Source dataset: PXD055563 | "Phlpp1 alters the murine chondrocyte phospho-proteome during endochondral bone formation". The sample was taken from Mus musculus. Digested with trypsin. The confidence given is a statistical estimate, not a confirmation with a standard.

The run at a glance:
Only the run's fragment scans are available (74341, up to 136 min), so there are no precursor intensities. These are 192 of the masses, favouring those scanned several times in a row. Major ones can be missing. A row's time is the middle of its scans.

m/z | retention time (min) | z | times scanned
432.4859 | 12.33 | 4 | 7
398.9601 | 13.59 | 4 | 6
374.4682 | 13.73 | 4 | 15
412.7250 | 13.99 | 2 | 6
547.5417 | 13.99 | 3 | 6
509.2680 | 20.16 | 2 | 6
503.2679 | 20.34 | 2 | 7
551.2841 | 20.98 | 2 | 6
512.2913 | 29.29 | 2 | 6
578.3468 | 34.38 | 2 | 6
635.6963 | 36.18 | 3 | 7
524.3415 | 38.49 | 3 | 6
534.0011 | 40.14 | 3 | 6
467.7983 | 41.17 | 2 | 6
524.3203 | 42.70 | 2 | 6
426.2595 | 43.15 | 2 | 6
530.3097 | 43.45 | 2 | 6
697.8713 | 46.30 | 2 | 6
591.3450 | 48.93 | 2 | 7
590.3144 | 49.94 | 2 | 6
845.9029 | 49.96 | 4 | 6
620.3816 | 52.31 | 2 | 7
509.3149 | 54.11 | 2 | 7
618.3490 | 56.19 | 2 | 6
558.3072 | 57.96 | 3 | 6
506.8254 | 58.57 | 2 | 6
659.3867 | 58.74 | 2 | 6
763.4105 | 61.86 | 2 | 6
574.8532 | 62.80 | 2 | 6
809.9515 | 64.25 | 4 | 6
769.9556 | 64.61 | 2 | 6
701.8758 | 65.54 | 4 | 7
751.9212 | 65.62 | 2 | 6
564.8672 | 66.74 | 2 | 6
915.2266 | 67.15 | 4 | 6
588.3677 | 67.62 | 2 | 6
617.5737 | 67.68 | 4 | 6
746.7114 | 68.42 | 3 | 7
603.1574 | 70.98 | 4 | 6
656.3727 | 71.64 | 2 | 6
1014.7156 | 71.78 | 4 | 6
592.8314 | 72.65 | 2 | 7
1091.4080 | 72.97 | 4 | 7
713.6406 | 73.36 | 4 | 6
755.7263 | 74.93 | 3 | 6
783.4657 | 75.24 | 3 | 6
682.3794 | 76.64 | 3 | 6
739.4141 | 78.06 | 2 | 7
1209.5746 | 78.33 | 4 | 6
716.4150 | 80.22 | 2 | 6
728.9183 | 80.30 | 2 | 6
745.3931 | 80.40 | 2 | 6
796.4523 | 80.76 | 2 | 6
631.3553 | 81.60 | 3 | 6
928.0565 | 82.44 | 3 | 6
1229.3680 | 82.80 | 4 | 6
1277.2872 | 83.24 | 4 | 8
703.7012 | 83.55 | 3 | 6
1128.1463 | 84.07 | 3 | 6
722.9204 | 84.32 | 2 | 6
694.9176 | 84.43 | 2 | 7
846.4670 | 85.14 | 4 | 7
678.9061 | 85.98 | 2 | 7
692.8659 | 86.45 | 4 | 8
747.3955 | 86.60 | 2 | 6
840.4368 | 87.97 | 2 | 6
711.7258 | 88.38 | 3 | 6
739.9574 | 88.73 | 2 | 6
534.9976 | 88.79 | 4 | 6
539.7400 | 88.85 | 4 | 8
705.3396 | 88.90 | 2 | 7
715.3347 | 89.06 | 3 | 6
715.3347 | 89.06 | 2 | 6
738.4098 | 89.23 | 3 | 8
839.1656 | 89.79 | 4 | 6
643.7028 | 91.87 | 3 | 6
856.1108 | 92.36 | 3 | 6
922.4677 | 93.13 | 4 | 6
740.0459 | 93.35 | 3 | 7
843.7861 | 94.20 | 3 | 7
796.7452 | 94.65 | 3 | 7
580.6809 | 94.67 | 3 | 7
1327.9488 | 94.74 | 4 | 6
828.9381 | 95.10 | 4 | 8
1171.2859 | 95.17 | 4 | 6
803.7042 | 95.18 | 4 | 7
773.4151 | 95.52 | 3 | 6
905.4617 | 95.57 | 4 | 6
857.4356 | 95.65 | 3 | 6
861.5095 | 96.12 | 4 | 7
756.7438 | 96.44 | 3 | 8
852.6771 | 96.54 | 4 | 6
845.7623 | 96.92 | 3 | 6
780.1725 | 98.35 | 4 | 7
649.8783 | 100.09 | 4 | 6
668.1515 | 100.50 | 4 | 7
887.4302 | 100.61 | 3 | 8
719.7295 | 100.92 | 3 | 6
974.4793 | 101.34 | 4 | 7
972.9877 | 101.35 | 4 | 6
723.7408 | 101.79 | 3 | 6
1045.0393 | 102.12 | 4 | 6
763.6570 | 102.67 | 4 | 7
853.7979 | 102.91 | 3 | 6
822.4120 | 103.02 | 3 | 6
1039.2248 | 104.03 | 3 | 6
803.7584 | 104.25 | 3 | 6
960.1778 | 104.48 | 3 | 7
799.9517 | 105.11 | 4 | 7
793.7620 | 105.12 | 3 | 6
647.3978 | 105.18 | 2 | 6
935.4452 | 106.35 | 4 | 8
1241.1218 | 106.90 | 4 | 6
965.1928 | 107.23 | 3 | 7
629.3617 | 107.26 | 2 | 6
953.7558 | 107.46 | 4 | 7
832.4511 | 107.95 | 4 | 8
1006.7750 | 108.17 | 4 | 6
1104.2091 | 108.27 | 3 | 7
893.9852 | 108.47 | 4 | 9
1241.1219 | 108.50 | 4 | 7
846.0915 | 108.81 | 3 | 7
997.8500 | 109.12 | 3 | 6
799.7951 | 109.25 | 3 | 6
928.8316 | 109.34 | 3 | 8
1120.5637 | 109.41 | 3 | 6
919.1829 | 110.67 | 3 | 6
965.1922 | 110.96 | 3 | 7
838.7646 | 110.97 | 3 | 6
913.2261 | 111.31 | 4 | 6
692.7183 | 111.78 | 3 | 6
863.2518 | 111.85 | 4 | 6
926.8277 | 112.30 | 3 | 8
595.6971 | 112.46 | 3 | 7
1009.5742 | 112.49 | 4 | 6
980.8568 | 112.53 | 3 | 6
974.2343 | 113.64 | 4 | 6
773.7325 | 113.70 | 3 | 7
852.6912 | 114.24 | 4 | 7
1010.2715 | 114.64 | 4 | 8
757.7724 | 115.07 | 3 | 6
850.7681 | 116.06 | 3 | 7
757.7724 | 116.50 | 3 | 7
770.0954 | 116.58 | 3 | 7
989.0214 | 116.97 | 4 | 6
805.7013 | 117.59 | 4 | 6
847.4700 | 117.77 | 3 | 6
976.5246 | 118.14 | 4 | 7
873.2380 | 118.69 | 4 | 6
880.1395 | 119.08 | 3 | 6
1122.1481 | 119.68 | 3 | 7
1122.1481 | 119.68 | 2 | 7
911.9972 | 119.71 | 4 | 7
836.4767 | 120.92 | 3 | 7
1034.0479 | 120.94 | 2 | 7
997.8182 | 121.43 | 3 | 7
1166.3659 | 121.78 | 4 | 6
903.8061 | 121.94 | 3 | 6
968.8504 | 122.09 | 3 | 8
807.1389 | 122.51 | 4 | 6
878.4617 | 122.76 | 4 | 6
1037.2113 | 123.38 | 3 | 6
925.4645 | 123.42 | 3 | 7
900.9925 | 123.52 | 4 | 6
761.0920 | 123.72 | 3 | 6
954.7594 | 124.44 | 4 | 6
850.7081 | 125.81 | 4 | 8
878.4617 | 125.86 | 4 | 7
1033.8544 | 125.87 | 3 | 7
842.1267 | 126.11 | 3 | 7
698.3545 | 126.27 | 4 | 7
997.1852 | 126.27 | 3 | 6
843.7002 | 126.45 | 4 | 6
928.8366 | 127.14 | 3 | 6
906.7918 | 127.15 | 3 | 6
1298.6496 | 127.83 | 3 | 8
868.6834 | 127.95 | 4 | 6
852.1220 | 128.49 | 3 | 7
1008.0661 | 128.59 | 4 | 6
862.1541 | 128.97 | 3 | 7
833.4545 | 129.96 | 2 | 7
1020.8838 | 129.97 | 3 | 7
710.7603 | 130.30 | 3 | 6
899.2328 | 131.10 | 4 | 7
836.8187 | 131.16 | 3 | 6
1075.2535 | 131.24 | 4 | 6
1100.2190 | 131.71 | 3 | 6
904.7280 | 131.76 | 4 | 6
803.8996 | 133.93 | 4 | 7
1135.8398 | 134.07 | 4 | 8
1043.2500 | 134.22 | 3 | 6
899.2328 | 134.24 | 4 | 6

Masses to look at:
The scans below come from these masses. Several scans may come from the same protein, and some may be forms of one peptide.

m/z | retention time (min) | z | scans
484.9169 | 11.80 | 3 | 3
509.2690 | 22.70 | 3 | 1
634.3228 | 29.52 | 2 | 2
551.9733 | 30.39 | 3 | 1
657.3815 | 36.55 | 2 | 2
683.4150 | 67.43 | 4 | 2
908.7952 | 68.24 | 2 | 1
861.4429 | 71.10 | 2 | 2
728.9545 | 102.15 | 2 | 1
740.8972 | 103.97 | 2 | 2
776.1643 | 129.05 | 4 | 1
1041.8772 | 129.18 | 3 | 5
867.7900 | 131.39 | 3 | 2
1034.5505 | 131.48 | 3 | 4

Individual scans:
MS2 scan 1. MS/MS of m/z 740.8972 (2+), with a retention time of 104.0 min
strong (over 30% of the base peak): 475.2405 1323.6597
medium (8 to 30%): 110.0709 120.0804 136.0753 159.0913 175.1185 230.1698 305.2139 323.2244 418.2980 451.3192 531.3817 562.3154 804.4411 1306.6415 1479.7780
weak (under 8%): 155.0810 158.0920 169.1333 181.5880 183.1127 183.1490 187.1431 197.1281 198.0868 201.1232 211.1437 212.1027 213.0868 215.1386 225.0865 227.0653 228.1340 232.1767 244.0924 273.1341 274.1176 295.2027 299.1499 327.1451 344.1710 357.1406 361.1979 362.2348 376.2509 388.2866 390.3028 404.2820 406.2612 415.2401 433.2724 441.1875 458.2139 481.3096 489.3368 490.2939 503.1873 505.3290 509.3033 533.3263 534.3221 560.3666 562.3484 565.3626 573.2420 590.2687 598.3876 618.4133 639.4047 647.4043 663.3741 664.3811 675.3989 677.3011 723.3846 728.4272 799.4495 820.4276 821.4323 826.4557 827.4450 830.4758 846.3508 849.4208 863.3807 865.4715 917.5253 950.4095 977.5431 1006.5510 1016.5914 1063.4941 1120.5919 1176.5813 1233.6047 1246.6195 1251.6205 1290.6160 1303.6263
Match: (tmtpro)-LLSWSDNWR
Match confidence: 0.99
Protein: 5'(3')-deoxyribonucleotidase, cytosolic type (Nt5c, Q9JM14)
Fragment matches: y1-NH3 (158.09), imm(W) (159.09), y1 (175.12), cleaved tag (305.21), y2-NH3 (344.17), y2 (361.20), a1 (390.30), b1 (418.30), y3-NH3 (458.21), y3 (475.24), int WSDN (503.19), b2 (531.38), y4-NH3 (573.24), y4 (590.27), b3 (618.41), y5 (677.30), y6-NH3 (846.35), y6 (863.38), y7 (950.41), b6 (1006.55), y8 (1063.49), b7 (1120.59)

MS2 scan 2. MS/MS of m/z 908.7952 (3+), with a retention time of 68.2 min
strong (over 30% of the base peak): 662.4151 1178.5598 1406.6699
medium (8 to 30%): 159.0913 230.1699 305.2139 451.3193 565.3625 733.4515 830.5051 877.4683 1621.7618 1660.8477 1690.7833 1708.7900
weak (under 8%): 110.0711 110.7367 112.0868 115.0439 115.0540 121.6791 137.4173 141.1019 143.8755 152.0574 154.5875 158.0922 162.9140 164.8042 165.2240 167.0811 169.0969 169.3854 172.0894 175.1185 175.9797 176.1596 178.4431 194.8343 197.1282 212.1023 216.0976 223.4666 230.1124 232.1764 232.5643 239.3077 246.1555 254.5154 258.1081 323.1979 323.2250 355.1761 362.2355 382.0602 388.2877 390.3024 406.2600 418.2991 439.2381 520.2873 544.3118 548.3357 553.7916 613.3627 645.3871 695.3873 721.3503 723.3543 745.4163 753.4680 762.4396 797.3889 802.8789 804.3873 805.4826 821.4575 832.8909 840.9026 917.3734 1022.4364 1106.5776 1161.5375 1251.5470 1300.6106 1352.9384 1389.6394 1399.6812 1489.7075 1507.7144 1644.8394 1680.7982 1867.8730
Match: (tmtpro)-TRAEDEGDLDTNSWPAPNK(tmtpro)
Match confidence: 0.99
Protein: Nonsense-mediated mRNA decay factor SMG8 (Smg8, Q8VE18)
Fragment matches: imm(R-NH3) (112.09), int PA-CO (141.10), imm(W) (159.09), int PA (169.10), int PN (212.10), int TN (216.10), cleaved tag (305.21), y3-NH3 2+ (323.20), int WPA (355.18), b1 (406.26), b5 2+ (439.24), y1 (451.32), y2-NH3 (548.34), y2 (565.36), y3-NH3 (645.39), y3 (662.42), y4 (733.45), b4-NH3 (745.42), b4 (762.44), y5 (830.51), b5 (877.47), b8-NH3 (1161.54), b8 (1178.56), b10-NH3 (1389.64), b10 (1406.67), b11-H2O (1489.71), b11 (1507.71), b12 (1621.76), a13 (1680.80), b13-H2O (1690.78), b13 (1708.79)

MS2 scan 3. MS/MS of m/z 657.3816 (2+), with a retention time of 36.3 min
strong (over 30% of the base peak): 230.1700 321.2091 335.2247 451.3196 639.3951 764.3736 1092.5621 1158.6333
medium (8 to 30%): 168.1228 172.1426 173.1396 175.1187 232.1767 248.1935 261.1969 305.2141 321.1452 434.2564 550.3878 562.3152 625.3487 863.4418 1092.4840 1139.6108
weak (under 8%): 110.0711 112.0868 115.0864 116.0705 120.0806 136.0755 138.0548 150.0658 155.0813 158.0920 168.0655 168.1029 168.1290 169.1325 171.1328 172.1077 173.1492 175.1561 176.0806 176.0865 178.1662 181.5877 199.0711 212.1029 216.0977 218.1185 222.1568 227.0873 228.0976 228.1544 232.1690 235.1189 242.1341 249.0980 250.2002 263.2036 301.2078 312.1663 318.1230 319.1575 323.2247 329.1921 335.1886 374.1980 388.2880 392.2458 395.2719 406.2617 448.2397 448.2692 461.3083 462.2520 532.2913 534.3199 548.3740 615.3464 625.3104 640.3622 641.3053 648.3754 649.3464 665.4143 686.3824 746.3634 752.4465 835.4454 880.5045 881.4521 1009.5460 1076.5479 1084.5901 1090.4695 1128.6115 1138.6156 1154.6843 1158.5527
Match: no reliable match

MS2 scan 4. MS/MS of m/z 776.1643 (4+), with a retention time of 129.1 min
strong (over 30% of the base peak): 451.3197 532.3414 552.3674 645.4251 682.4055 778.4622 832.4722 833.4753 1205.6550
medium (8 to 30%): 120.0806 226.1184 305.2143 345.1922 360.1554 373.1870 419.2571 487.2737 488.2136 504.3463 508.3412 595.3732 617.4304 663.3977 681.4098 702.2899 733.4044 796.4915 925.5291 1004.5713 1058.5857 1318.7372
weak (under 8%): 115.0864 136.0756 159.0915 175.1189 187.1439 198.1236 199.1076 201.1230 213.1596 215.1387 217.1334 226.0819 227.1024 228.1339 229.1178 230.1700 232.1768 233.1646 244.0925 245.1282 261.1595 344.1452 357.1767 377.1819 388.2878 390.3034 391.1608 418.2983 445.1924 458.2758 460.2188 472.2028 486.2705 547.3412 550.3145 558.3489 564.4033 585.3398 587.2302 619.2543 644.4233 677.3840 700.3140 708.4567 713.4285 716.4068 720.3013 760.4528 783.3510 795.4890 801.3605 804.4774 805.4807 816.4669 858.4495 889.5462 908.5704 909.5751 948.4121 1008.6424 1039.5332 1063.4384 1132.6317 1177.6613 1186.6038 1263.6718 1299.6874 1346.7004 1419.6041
Match: (tmtpro)-NIIPFDQMTIDDLNEIFPETK(tmtpro)
Match confidence: 0.99
Protein: ATP synthase peripheral stalk subunit d, mitochondrial (Atp5pd, Q9DCX2)
Fragment matches: imm(F) (120.08), cleaved tag (305.21), int IDD (344.15), int LNE (357.18), int PFD (360.16), int FDQ (391.16), b1 (419.26), int TIDD (445.19), y1 (451.32), int DLNE (472.20), int PFDQ (488.21), a2 (504.35), b2 (532.34), y2 (552.37), a3 (617.43), int PFDQM (619.25), b3 (645.43), y3-H2O (663.40), y3 (681.41), int PFDQMT (720.30), y4-H2O (760.45), y4 (778.46), b5 (889.55), y5 (925.53), b6 (1004.57), b7 (1132.63), b8 (1263.67), b9-H2O (1346.70)
Apparently also in the isolation window: (tmtpro)-IEEGVPQFLVLISSGK(tmtpro) [z=3] - y2 (508.34), b2 (547.34), y3 (595.37), y4 (682.41), b4 (733.40), y5 (795.49), b5 (832.47), y6 (908.57)

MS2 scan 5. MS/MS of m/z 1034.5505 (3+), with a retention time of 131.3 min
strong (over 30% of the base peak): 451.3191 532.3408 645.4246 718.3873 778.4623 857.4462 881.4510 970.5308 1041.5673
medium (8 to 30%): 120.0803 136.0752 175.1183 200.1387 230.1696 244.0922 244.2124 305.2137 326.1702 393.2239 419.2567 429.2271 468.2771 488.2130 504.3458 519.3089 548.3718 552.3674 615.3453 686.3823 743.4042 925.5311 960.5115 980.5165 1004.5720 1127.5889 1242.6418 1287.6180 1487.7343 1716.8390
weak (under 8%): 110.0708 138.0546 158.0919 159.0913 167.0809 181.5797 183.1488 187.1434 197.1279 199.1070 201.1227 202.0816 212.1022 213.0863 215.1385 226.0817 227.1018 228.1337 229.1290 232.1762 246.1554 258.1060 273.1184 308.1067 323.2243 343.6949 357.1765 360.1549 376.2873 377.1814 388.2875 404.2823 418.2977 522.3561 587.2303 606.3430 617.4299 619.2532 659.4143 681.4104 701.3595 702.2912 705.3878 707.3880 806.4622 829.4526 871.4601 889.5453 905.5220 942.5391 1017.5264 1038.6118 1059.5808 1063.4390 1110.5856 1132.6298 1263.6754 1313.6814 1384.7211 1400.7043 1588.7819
Same neutral mass as scan 4, at another charge, but 2 min later. Recurring here: scan 4's b6, b7, b8, y1, y2, y3, y4 and y5.
Match: (tmtpro)-NIIPFDQMTIDDLNEIFPETK(tmtpro)
Match confidence: 0.99
Protein: ATP synthase peripheral stalk subunit d, mitochondrial (Atp5pd, Q9DCX2)
Fragment matches: imm(F) (120.08), cleaved tag (305.21), int LNE (357.18), int PFD (360.15), b1 (419.26), y1 (451.32), int PFDQ (488.21), a2 (504.35), b2 (532.34), y2 (552.37), a3 (617.43), int PFDQM (619.25), b3 (645.42), y3 (681.41), y4 (778.46), b5 (889.55), y5 (925.53), b6 (1004.57), y6 (1038.61), b7 (1132.63), b8 (1263.68)
Apparently also in the isolation window: (tmtpro)-YFAGNLASGGAAGATSLC(cam)FVYPLDFAR [z=3] - y1 (175.12), y2 (246.16), y3 (393.22), b2 (615.35), b3 (686.38), y6 (718.39), b4 (743.40), b5 (857.45), y7 (881.45), b6 (970.53), y8 (980.52), b7 (1041.57), y9 (1127.59), b10 (1242.64), y10 (1287.62), b11 (1313.68), b12 (1384.72), y11 (1400.70), y12 (1487.73), y13 (1588.78), y15 (1716.84)

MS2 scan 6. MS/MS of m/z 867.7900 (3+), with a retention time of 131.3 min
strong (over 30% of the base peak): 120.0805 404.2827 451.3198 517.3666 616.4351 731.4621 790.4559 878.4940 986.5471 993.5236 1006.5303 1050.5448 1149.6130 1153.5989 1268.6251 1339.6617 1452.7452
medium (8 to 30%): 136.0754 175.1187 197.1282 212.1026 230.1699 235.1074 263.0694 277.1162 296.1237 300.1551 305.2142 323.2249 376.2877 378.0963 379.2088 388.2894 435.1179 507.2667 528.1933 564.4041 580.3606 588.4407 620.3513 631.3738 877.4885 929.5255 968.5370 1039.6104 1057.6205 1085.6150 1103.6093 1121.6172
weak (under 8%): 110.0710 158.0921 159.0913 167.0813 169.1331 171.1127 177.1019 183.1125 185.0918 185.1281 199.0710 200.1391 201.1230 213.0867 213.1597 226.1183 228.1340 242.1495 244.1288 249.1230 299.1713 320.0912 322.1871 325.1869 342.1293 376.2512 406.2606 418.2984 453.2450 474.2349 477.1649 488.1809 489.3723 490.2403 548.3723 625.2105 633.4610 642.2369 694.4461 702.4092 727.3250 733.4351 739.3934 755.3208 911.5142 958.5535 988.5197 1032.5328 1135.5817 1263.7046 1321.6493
Match: (tmtpro)-VLVDM(ox)DGVLADFESGLLQGFR
Match confidence: 0.99
Protein: 5'(3')-deoxyribonucleotidase, cytosolic type (Nt5c, Q9JM14)
Fragment matches: imm(F) (120.08), y1-NH3 (158.09), int GL (171.11), y1 (175.12), int LA (185.13), int LV (213.16), int LQ (242.15), int FE-CO (249.12), int DM(ox) (263.07), int FE (277.12), int LQG (299.17), int LAD (300.16), cleaved tag (305.21), int M(ox)DG (320.09), y2 (322.19), a1 (376.29), int DM(ox)D (378.10), y3 (379.21), b1 (404.28), int DM(ox)DG (435.12), int VDM(ox)D (477.16), a2 (489.37), y4-NH3 (490.24), y4 (507.27), b2 (517.37), a3 (588.44), b3 (616.44), y5 (620.35), b4 (731.46), y6 (733.44), y7 (790.46), y8 (877.49), b5 (878.49), b6-CH4SO (929.53), b7-CH4SO (986.55), y9-H2O (988.52), b6 (993.52), y9 (1006.53), b7-H2O (1032.53), b7 (1050.54), b8-CH4SO (1085.62), a8 (1121.62), y10-H2O (1135.58), b8 (1149.61), y10 (1153.60), y11 (1268.63), y12-H2O (1321.65), y12 (1339.66), y13 (1452.75)

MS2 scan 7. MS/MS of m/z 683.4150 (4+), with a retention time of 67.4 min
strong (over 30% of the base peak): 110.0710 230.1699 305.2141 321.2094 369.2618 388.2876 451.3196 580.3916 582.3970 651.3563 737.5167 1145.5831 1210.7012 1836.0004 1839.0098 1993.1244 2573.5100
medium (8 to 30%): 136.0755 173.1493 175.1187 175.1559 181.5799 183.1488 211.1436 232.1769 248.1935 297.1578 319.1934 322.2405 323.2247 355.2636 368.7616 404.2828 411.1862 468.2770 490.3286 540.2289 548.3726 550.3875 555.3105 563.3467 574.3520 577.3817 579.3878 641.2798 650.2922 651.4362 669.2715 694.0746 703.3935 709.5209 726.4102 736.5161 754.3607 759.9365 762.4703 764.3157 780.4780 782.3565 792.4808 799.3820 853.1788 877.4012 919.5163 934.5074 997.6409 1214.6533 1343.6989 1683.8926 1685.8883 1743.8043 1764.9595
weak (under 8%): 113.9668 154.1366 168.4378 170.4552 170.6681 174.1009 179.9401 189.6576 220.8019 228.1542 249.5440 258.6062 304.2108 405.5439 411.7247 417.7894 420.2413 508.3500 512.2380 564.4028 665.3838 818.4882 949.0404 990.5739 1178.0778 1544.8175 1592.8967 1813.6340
Match: (tmtpro)-K(tmtpro)PPTDEELK(tmtpro)ETVK(tmtpro)
Match confidence: 0.99
Protein: Protein DEK (Dek, Q7TNV0)
Fragment matches: cleaved tag (305.21), b1 2+ (369.26), b2 2+ (417.79), y1 (451.32), y2 (550.39), b5 2+ (574.35), y3 (651.44), y12 3+ (665.38), b10 3+ (694.07), b7 2+ (703.39), a1 (709.52), b1 (737.52), b8 2+ (759.94), y4-H2O (762.47), y4 (780.48), y8 2+ (792.48), y11 2+ (949.04)

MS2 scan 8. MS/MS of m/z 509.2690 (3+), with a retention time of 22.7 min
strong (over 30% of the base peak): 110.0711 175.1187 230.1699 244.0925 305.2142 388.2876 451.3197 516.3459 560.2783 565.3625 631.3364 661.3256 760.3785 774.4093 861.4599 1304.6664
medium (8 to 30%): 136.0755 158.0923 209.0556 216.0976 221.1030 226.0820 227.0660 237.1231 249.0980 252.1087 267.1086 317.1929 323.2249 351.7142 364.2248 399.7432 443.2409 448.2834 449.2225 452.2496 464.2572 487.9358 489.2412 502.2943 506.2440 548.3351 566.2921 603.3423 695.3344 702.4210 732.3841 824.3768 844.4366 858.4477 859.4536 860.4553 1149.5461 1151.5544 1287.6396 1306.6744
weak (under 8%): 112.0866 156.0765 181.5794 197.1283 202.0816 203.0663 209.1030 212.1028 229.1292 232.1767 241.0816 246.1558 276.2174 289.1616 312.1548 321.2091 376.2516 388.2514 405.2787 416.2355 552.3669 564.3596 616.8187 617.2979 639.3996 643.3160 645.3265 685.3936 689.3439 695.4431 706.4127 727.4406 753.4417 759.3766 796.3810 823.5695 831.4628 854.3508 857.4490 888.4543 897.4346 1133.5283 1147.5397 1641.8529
Match: (tmtpro)-M(ox)NEEHNK(tmtpro)
Match confidence: 0.99
Protein: Liprin-alpha 1 (Ppfia1, B8QI33)
Fragment matches: imm(H) (110.07), cleaved tag (305.21), y3 2+ (351.71), y4 2+ (416.24), y1 (451.32), b1 (452.25), p-CH4SO 3+ (487.94), b2-CH4SO (502.29), y2-NH3 (548.34), y2 (565.36), b2 (566.29), b3-CH4SO (631.34), y3-NH3 (685.39), b3 (695.33), y3 (702.42), b4-CH4SO (760.38), a4 (796.38), b4 (824.38), y4 (831.46), b5-CH4SO (897.43)

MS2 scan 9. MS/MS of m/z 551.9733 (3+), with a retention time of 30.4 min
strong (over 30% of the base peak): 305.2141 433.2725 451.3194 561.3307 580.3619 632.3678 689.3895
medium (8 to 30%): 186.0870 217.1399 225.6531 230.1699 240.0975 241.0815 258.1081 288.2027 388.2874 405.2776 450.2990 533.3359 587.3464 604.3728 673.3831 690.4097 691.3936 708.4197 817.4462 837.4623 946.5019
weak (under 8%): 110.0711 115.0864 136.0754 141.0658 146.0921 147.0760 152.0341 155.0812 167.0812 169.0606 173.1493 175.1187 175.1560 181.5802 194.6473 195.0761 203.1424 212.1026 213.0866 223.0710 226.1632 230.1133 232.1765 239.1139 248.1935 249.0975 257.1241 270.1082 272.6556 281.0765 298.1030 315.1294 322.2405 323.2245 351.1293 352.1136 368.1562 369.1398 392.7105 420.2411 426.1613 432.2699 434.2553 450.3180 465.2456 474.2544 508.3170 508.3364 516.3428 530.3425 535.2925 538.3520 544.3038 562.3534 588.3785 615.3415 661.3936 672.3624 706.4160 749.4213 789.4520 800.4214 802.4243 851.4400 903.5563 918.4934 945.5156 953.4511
Match: (tmtpro)-QQAGQEQEK(tmtpro)
Match confidence: 0.99
Protein: Outer kinetochore KNL1 complex subunit ZWINT (Zwint, Q9CQU5)
Fragment matches: int GQ (186.09), y1 2+ (226.16), int QE-CO (230.11), int QE-H2O (240.10), int QAG (257.12), int QE (258.11), cleaved tag (305.21), int GQE (315.13), a1 (405.28), b1 (433.27), y1 (451.32), y5-H2O 2+ (474.25), a2 (533.34), b2-NH3 (544.30), b2 (561.33), y2-H2O (562.35), y2 (580.36), a3 (604.37), b3-NH3 (615.34), b3 (632.37), a4 (661.39), b4-NH3 (672.36), b4 (689.39), y3-H2O (690.41), y3-NH3 (691.39), y3 (708.42), a5 (789.45), b5-NH3 (800.42), b5 (817.45), y4 (837.46)

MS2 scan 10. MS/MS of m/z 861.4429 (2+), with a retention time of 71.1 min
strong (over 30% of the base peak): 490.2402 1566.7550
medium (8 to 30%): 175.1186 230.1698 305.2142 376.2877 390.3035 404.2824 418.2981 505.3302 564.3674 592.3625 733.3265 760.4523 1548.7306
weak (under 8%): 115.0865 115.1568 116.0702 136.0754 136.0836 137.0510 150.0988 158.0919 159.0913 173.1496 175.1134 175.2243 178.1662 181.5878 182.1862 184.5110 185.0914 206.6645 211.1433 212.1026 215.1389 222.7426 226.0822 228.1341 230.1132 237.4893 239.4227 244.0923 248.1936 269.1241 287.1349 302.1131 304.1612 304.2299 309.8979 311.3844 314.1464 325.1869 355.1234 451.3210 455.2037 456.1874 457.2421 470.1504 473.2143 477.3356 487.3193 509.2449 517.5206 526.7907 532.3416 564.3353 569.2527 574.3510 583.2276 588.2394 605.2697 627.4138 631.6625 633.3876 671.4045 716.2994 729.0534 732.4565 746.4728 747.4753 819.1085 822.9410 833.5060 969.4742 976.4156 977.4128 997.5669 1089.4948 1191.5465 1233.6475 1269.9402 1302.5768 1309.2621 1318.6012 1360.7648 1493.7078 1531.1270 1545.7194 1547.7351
Match: (tmtpro)-VQTLNEQDWER
Match confidence: 0.99
Protein: Liprin-alpha 1 (Ppfia1, B8QI33)
Fragment matches: y1-NH3 (158.09), imm(W) (159.09), y1 (175.12), y2-NH3 (287.13), y2 (304.16), cleaved tag (305.21), a1 (376.29), b1 (404.28), int QTLN (457.24), y3-NH3 (473.21), y3 (490.24), b2 (532.34), y4-NH3 (588.24), y4 (605.27), b3 (633.39), y5-NH3 (716.30), y5 (733.33), b4 (746.47), y7 (976.42), y7 iso1 (977.41), y8 (1089.49), y10 (1318.60)

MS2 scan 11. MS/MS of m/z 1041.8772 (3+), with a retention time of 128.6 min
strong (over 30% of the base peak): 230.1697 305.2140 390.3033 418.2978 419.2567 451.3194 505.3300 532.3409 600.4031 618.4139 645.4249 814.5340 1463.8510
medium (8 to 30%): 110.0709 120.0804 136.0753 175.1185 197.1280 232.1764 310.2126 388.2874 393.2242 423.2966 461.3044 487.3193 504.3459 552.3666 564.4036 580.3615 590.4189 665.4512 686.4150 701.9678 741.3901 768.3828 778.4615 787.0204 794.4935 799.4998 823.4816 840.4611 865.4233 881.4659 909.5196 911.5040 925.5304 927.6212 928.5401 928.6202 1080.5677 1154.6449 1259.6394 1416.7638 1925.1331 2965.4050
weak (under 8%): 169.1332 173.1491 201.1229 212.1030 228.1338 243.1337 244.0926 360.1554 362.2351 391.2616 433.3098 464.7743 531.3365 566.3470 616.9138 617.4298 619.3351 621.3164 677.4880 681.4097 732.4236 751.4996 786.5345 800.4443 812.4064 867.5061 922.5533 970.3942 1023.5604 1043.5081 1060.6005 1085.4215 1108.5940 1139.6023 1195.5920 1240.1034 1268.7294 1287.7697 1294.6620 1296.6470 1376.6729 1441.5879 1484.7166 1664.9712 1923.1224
Match: none found

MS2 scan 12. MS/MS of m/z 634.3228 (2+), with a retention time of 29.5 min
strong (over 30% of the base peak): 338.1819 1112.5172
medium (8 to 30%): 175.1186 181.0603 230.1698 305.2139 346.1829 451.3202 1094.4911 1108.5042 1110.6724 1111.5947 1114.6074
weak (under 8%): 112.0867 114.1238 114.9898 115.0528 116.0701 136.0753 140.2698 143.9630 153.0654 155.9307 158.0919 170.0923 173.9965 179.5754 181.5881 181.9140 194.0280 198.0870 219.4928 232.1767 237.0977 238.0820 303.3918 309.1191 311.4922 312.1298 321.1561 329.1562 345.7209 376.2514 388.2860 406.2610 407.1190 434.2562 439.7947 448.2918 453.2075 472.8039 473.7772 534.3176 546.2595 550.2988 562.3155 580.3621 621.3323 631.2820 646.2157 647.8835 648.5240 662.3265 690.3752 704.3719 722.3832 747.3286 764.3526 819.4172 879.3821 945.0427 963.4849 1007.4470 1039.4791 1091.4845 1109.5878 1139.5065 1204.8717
Match: (tmtpro)-GGMATAEGNR
Match confidence: 0.90
Protein: Nonsense-mediated mRNA decay factor SMG8 (Smg8, Q8VE18)
Fragment matches: imm(R-NH3) (112.09), y1-NH3 (158.09), y1 (175.12), cleaved tag (305.21), y3-NH3 (329.16), y3 (346.18), y5 (546.26), b3 (550.30), b4 (621.33), b5-H2O (704.37), b5 (722.38)

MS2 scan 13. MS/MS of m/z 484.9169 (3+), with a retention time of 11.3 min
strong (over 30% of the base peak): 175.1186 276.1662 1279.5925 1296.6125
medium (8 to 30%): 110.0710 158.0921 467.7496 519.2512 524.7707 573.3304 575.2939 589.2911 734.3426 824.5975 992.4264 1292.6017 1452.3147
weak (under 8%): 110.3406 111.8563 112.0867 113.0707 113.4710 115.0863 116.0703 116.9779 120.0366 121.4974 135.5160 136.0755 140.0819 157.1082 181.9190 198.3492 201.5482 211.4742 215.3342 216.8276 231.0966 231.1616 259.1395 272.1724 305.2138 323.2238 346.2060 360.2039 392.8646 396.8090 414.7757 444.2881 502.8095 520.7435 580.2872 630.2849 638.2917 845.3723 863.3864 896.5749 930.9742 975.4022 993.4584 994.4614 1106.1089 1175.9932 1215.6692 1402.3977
Match: (tmtpro)-REESQNETR
Match confidence: 0.99
Protein: Liprin-alpha 1 (Ppfia1, B8QI33)
Fragment matches: imm(R-NH3) (112.09), y1-H2O (157.11), y1-NH3 (158.09), y1 (175.12), b1 2+ (231.16), y2-NH3 (259.14), y2 (276.17), cleaved tag (305.21), b3 2+ (360.20), b5 2+ (467.75), y4 (519.25), b6 2+ (524.77), b2-NH3 (573.33), b7-H2O 2+ (580.29), b7 2+ (589.29), y5-NH3 (630.28), y6 (734.34), y7-H2O (845.37), y7 (863.39), y8-NH3 (975.40), y8 (992.43)

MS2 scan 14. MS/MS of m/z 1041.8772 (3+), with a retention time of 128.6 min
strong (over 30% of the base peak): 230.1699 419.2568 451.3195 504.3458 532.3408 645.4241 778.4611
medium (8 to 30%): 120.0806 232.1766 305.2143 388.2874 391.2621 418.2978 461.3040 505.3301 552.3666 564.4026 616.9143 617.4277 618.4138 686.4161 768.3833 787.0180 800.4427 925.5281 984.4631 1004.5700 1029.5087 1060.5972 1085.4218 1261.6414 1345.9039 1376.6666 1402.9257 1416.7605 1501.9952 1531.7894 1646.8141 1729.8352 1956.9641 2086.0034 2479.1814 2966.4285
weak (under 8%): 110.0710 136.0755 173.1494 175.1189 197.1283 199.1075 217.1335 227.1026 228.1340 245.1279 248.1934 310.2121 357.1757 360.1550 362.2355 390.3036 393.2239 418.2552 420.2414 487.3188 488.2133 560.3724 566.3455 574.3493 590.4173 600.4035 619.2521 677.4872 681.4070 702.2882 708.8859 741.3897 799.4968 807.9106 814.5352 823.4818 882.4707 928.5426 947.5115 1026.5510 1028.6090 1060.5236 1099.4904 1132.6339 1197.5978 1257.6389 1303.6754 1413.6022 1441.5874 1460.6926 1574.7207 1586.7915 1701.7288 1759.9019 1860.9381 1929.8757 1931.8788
Against scan 5, this peptide measures about 21.98 Da heavier. Recurring here: that scan's b3, b6, b7, y1, y2, y3, y4 and y5.
Match: (tmtpro)-NIIPFDQMTIDDLNEIFPETK(tmtpro) + a sodium ion in place of a proton (+21.982 Da) (site open)
Match confidence: 0.90
Protein: ATP synthase peripheral stalk subunit d, mitochondrial (Atp5pd, Q9DCX2)
Fragment matches: imm(F) (120.08), int PE-CO (199.11), int PF-CO (217.13), int PE (227.10), int LN (228.13), int PF (245.13), cleaved tag (305.21), int PFD (360.16), a1 (391.26), b1 (419.26), y1 (451.32), int PFDQ (488.21), a2 (504.35), b2 (532.34), y2 (552.37), a3 (617.43), int PFDQM (619.25), b3 (645.42), y3 (681.41), y9 2+ (708.89), y4 (778.46), y5 (925.53), b6 (1004.57), y15 2+ (1060.52), b7 (1132.63), y8 (1303.68), y9 (1416.76), y10 (1531.79), y11 (1646.81), y12 (1759.90), y13 (1860.94), b15 (2086.00), y18 (2479.18)

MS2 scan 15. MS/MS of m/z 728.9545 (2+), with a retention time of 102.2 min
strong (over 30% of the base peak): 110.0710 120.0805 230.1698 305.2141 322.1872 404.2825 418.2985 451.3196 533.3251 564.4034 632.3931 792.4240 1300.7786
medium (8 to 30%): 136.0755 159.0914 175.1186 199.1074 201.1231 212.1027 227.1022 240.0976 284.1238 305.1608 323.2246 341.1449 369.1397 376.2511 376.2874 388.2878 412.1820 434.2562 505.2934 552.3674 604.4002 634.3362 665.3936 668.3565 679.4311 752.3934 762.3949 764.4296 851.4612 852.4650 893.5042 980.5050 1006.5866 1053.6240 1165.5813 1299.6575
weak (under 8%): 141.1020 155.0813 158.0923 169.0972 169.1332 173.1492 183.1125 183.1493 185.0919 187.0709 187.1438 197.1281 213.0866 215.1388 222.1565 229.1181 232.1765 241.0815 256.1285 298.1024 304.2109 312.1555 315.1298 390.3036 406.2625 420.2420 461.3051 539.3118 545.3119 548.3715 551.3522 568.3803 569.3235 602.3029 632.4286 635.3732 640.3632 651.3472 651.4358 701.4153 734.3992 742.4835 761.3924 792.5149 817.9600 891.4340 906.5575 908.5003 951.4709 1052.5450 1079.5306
Match: (tmtpro)-VFNIDLK(tmtpro)
Match confidence: 0.99
Protein: Interferon-activable protein 205-A (Ifi205a, Q8CGE8) (or a close relative)
Fragment matches: imm(F) (120.08), cleaved tag (305.21), a1 (376.29), b1 (404.28), y1 (451.32), b2 (551.35), y2 (564.40), b3 (665.39), y3 (679.43), y4 (792.51), b5 (893.50), y5 (906.56), b6 (1006.59), y6 (1053.62)
Apparently also in the isolation window: (tmtpro)-IDVC(cam)PENAEVTLTDFR [z=3] - y1 (175.12), y2 (322.19), b2 (533.33), b3 (632.39), y5 (651.35), y6 (752.39), b4 (792.42), y7 (851.46), y8 (980.51), y10 (1165.58)

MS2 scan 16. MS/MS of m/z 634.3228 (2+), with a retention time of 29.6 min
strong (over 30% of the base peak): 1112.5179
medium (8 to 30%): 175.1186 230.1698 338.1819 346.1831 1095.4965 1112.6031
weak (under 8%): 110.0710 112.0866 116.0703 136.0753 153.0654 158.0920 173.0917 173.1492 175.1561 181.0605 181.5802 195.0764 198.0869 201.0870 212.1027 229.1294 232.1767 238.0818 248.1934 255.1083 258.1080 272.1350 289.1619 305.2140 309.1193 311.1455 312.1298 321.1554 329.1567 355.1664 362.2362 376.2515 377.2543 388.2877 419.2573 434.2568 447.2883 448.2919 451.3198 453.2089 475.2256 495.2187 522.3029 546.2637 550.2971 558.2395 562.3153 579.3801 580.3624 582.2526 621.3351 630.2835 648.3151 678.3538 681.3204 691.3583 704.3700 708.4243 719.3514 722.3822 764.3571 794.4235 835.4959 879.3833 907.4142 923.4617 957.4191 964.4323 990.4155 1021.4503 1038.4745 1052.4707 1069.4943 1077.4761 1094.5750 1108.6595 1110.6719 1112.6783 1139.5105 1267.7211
Same precursor as scan 12 and at about the same time. The peaks in common include scan 12's b3, b4, b5, y1, y3 and y5.
Match: (tmtpro)-GGMATAEGNR
Match confidence: 0.99
Protein: Nonsense-mediated mRNA decay factor SMG8 (Smg8, Q8VE18)
Fragment matches: imm(R-NH3) (112.09), y1-NH3 (158.09), y1 (175.12), y2-NH3 (272.14), y2 (289.16), cleaved tag (305.21), y3-NH3 (329.16), y3 (346.18), b1 (362.24), b2 (419.26), y4 (475.23), a3 (522.30), y5 (546.26), b3 (550.30), b4 (621.34), y6-NH3 (630.28), b5-H2O (704.37), b5 (722.38)

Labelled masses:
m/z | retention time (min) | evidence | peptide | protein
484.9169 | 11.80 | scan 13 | (tmtpro)-REESQNETR | Ppfia1
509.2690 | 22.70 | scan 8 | (tmtpro)-M(ox)NEEHNK(tmtpro) | Ppfia1
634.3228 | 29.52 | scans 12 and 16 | (tmtpro)-GGMATAEGNR | Smg8
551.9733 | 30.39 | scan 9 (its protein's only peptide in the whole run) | (tmtpro)-QQAGQEQEK(tmtpro) | Zwint (rests on one peptide)
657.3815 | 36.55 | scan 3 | not assigned | -
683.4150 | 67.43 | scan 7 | (tmtpro)-K(tmtpro)PPTDEELK(tmtpro)ETVK(tmtpro) | Dek
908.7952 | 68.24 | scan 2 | (tmtpro)-TRAEDEGDLDTNSWPAPNK(tmtpro) | Smg8
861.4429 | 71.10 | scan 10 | (tmtpro)-VQTLNEQDWER | Ppfia1
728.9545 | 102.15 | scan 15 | (tmtpro)-VFNIDLK(tmtpro) | Ifi205a (or a close relative)
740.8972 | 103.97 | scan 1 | (tmtpro)-LLSWSDNWR | Nt5c
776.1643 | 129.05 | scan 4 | (tmtpro)-NIIPFDQMTIDDLNEIFPETK(tmtpro) | Atp5pd
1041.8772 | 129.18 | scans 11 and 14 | (tmtpro)-NIIPFDQMTIDDLNEIFPETK(tmtpro) with a sodium ion in place of a proton (+21.982 Da); the site is not settled | Atp5pd
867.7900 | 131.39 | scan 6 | (tmtpro)-VLVDM(ox)DGVLADFESGLLQGFR | Nt5c
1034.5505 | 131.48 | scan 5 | (tmtpro)-NIIPFDQMTIDDLNEIFPETK(tmtpro) | Atp5pd

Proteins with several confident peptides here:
- Scans 1 and 6: 2 peptides of 5'(3')-deoxyribonucleotidase, cytosolic type (Nt5c, Q9JM14). These scans cover residues 9-29 and 182-190 of its 200 residues.
- Scans 2, 12 and 16: 2 peptides of Nonsense-mediated mRNA decay factor SMG8 (Smg8, Q8VE18). These scans cover residues 118-127 and 804-822 of its 991 residues.
- Scans 8, 10 and 13: 3 peptides of Liprin-alpha 1 (Ppfia1, B8QI33). These scans cover residues 463-469, 594-604 and 1103-1111 of its 1267 residues.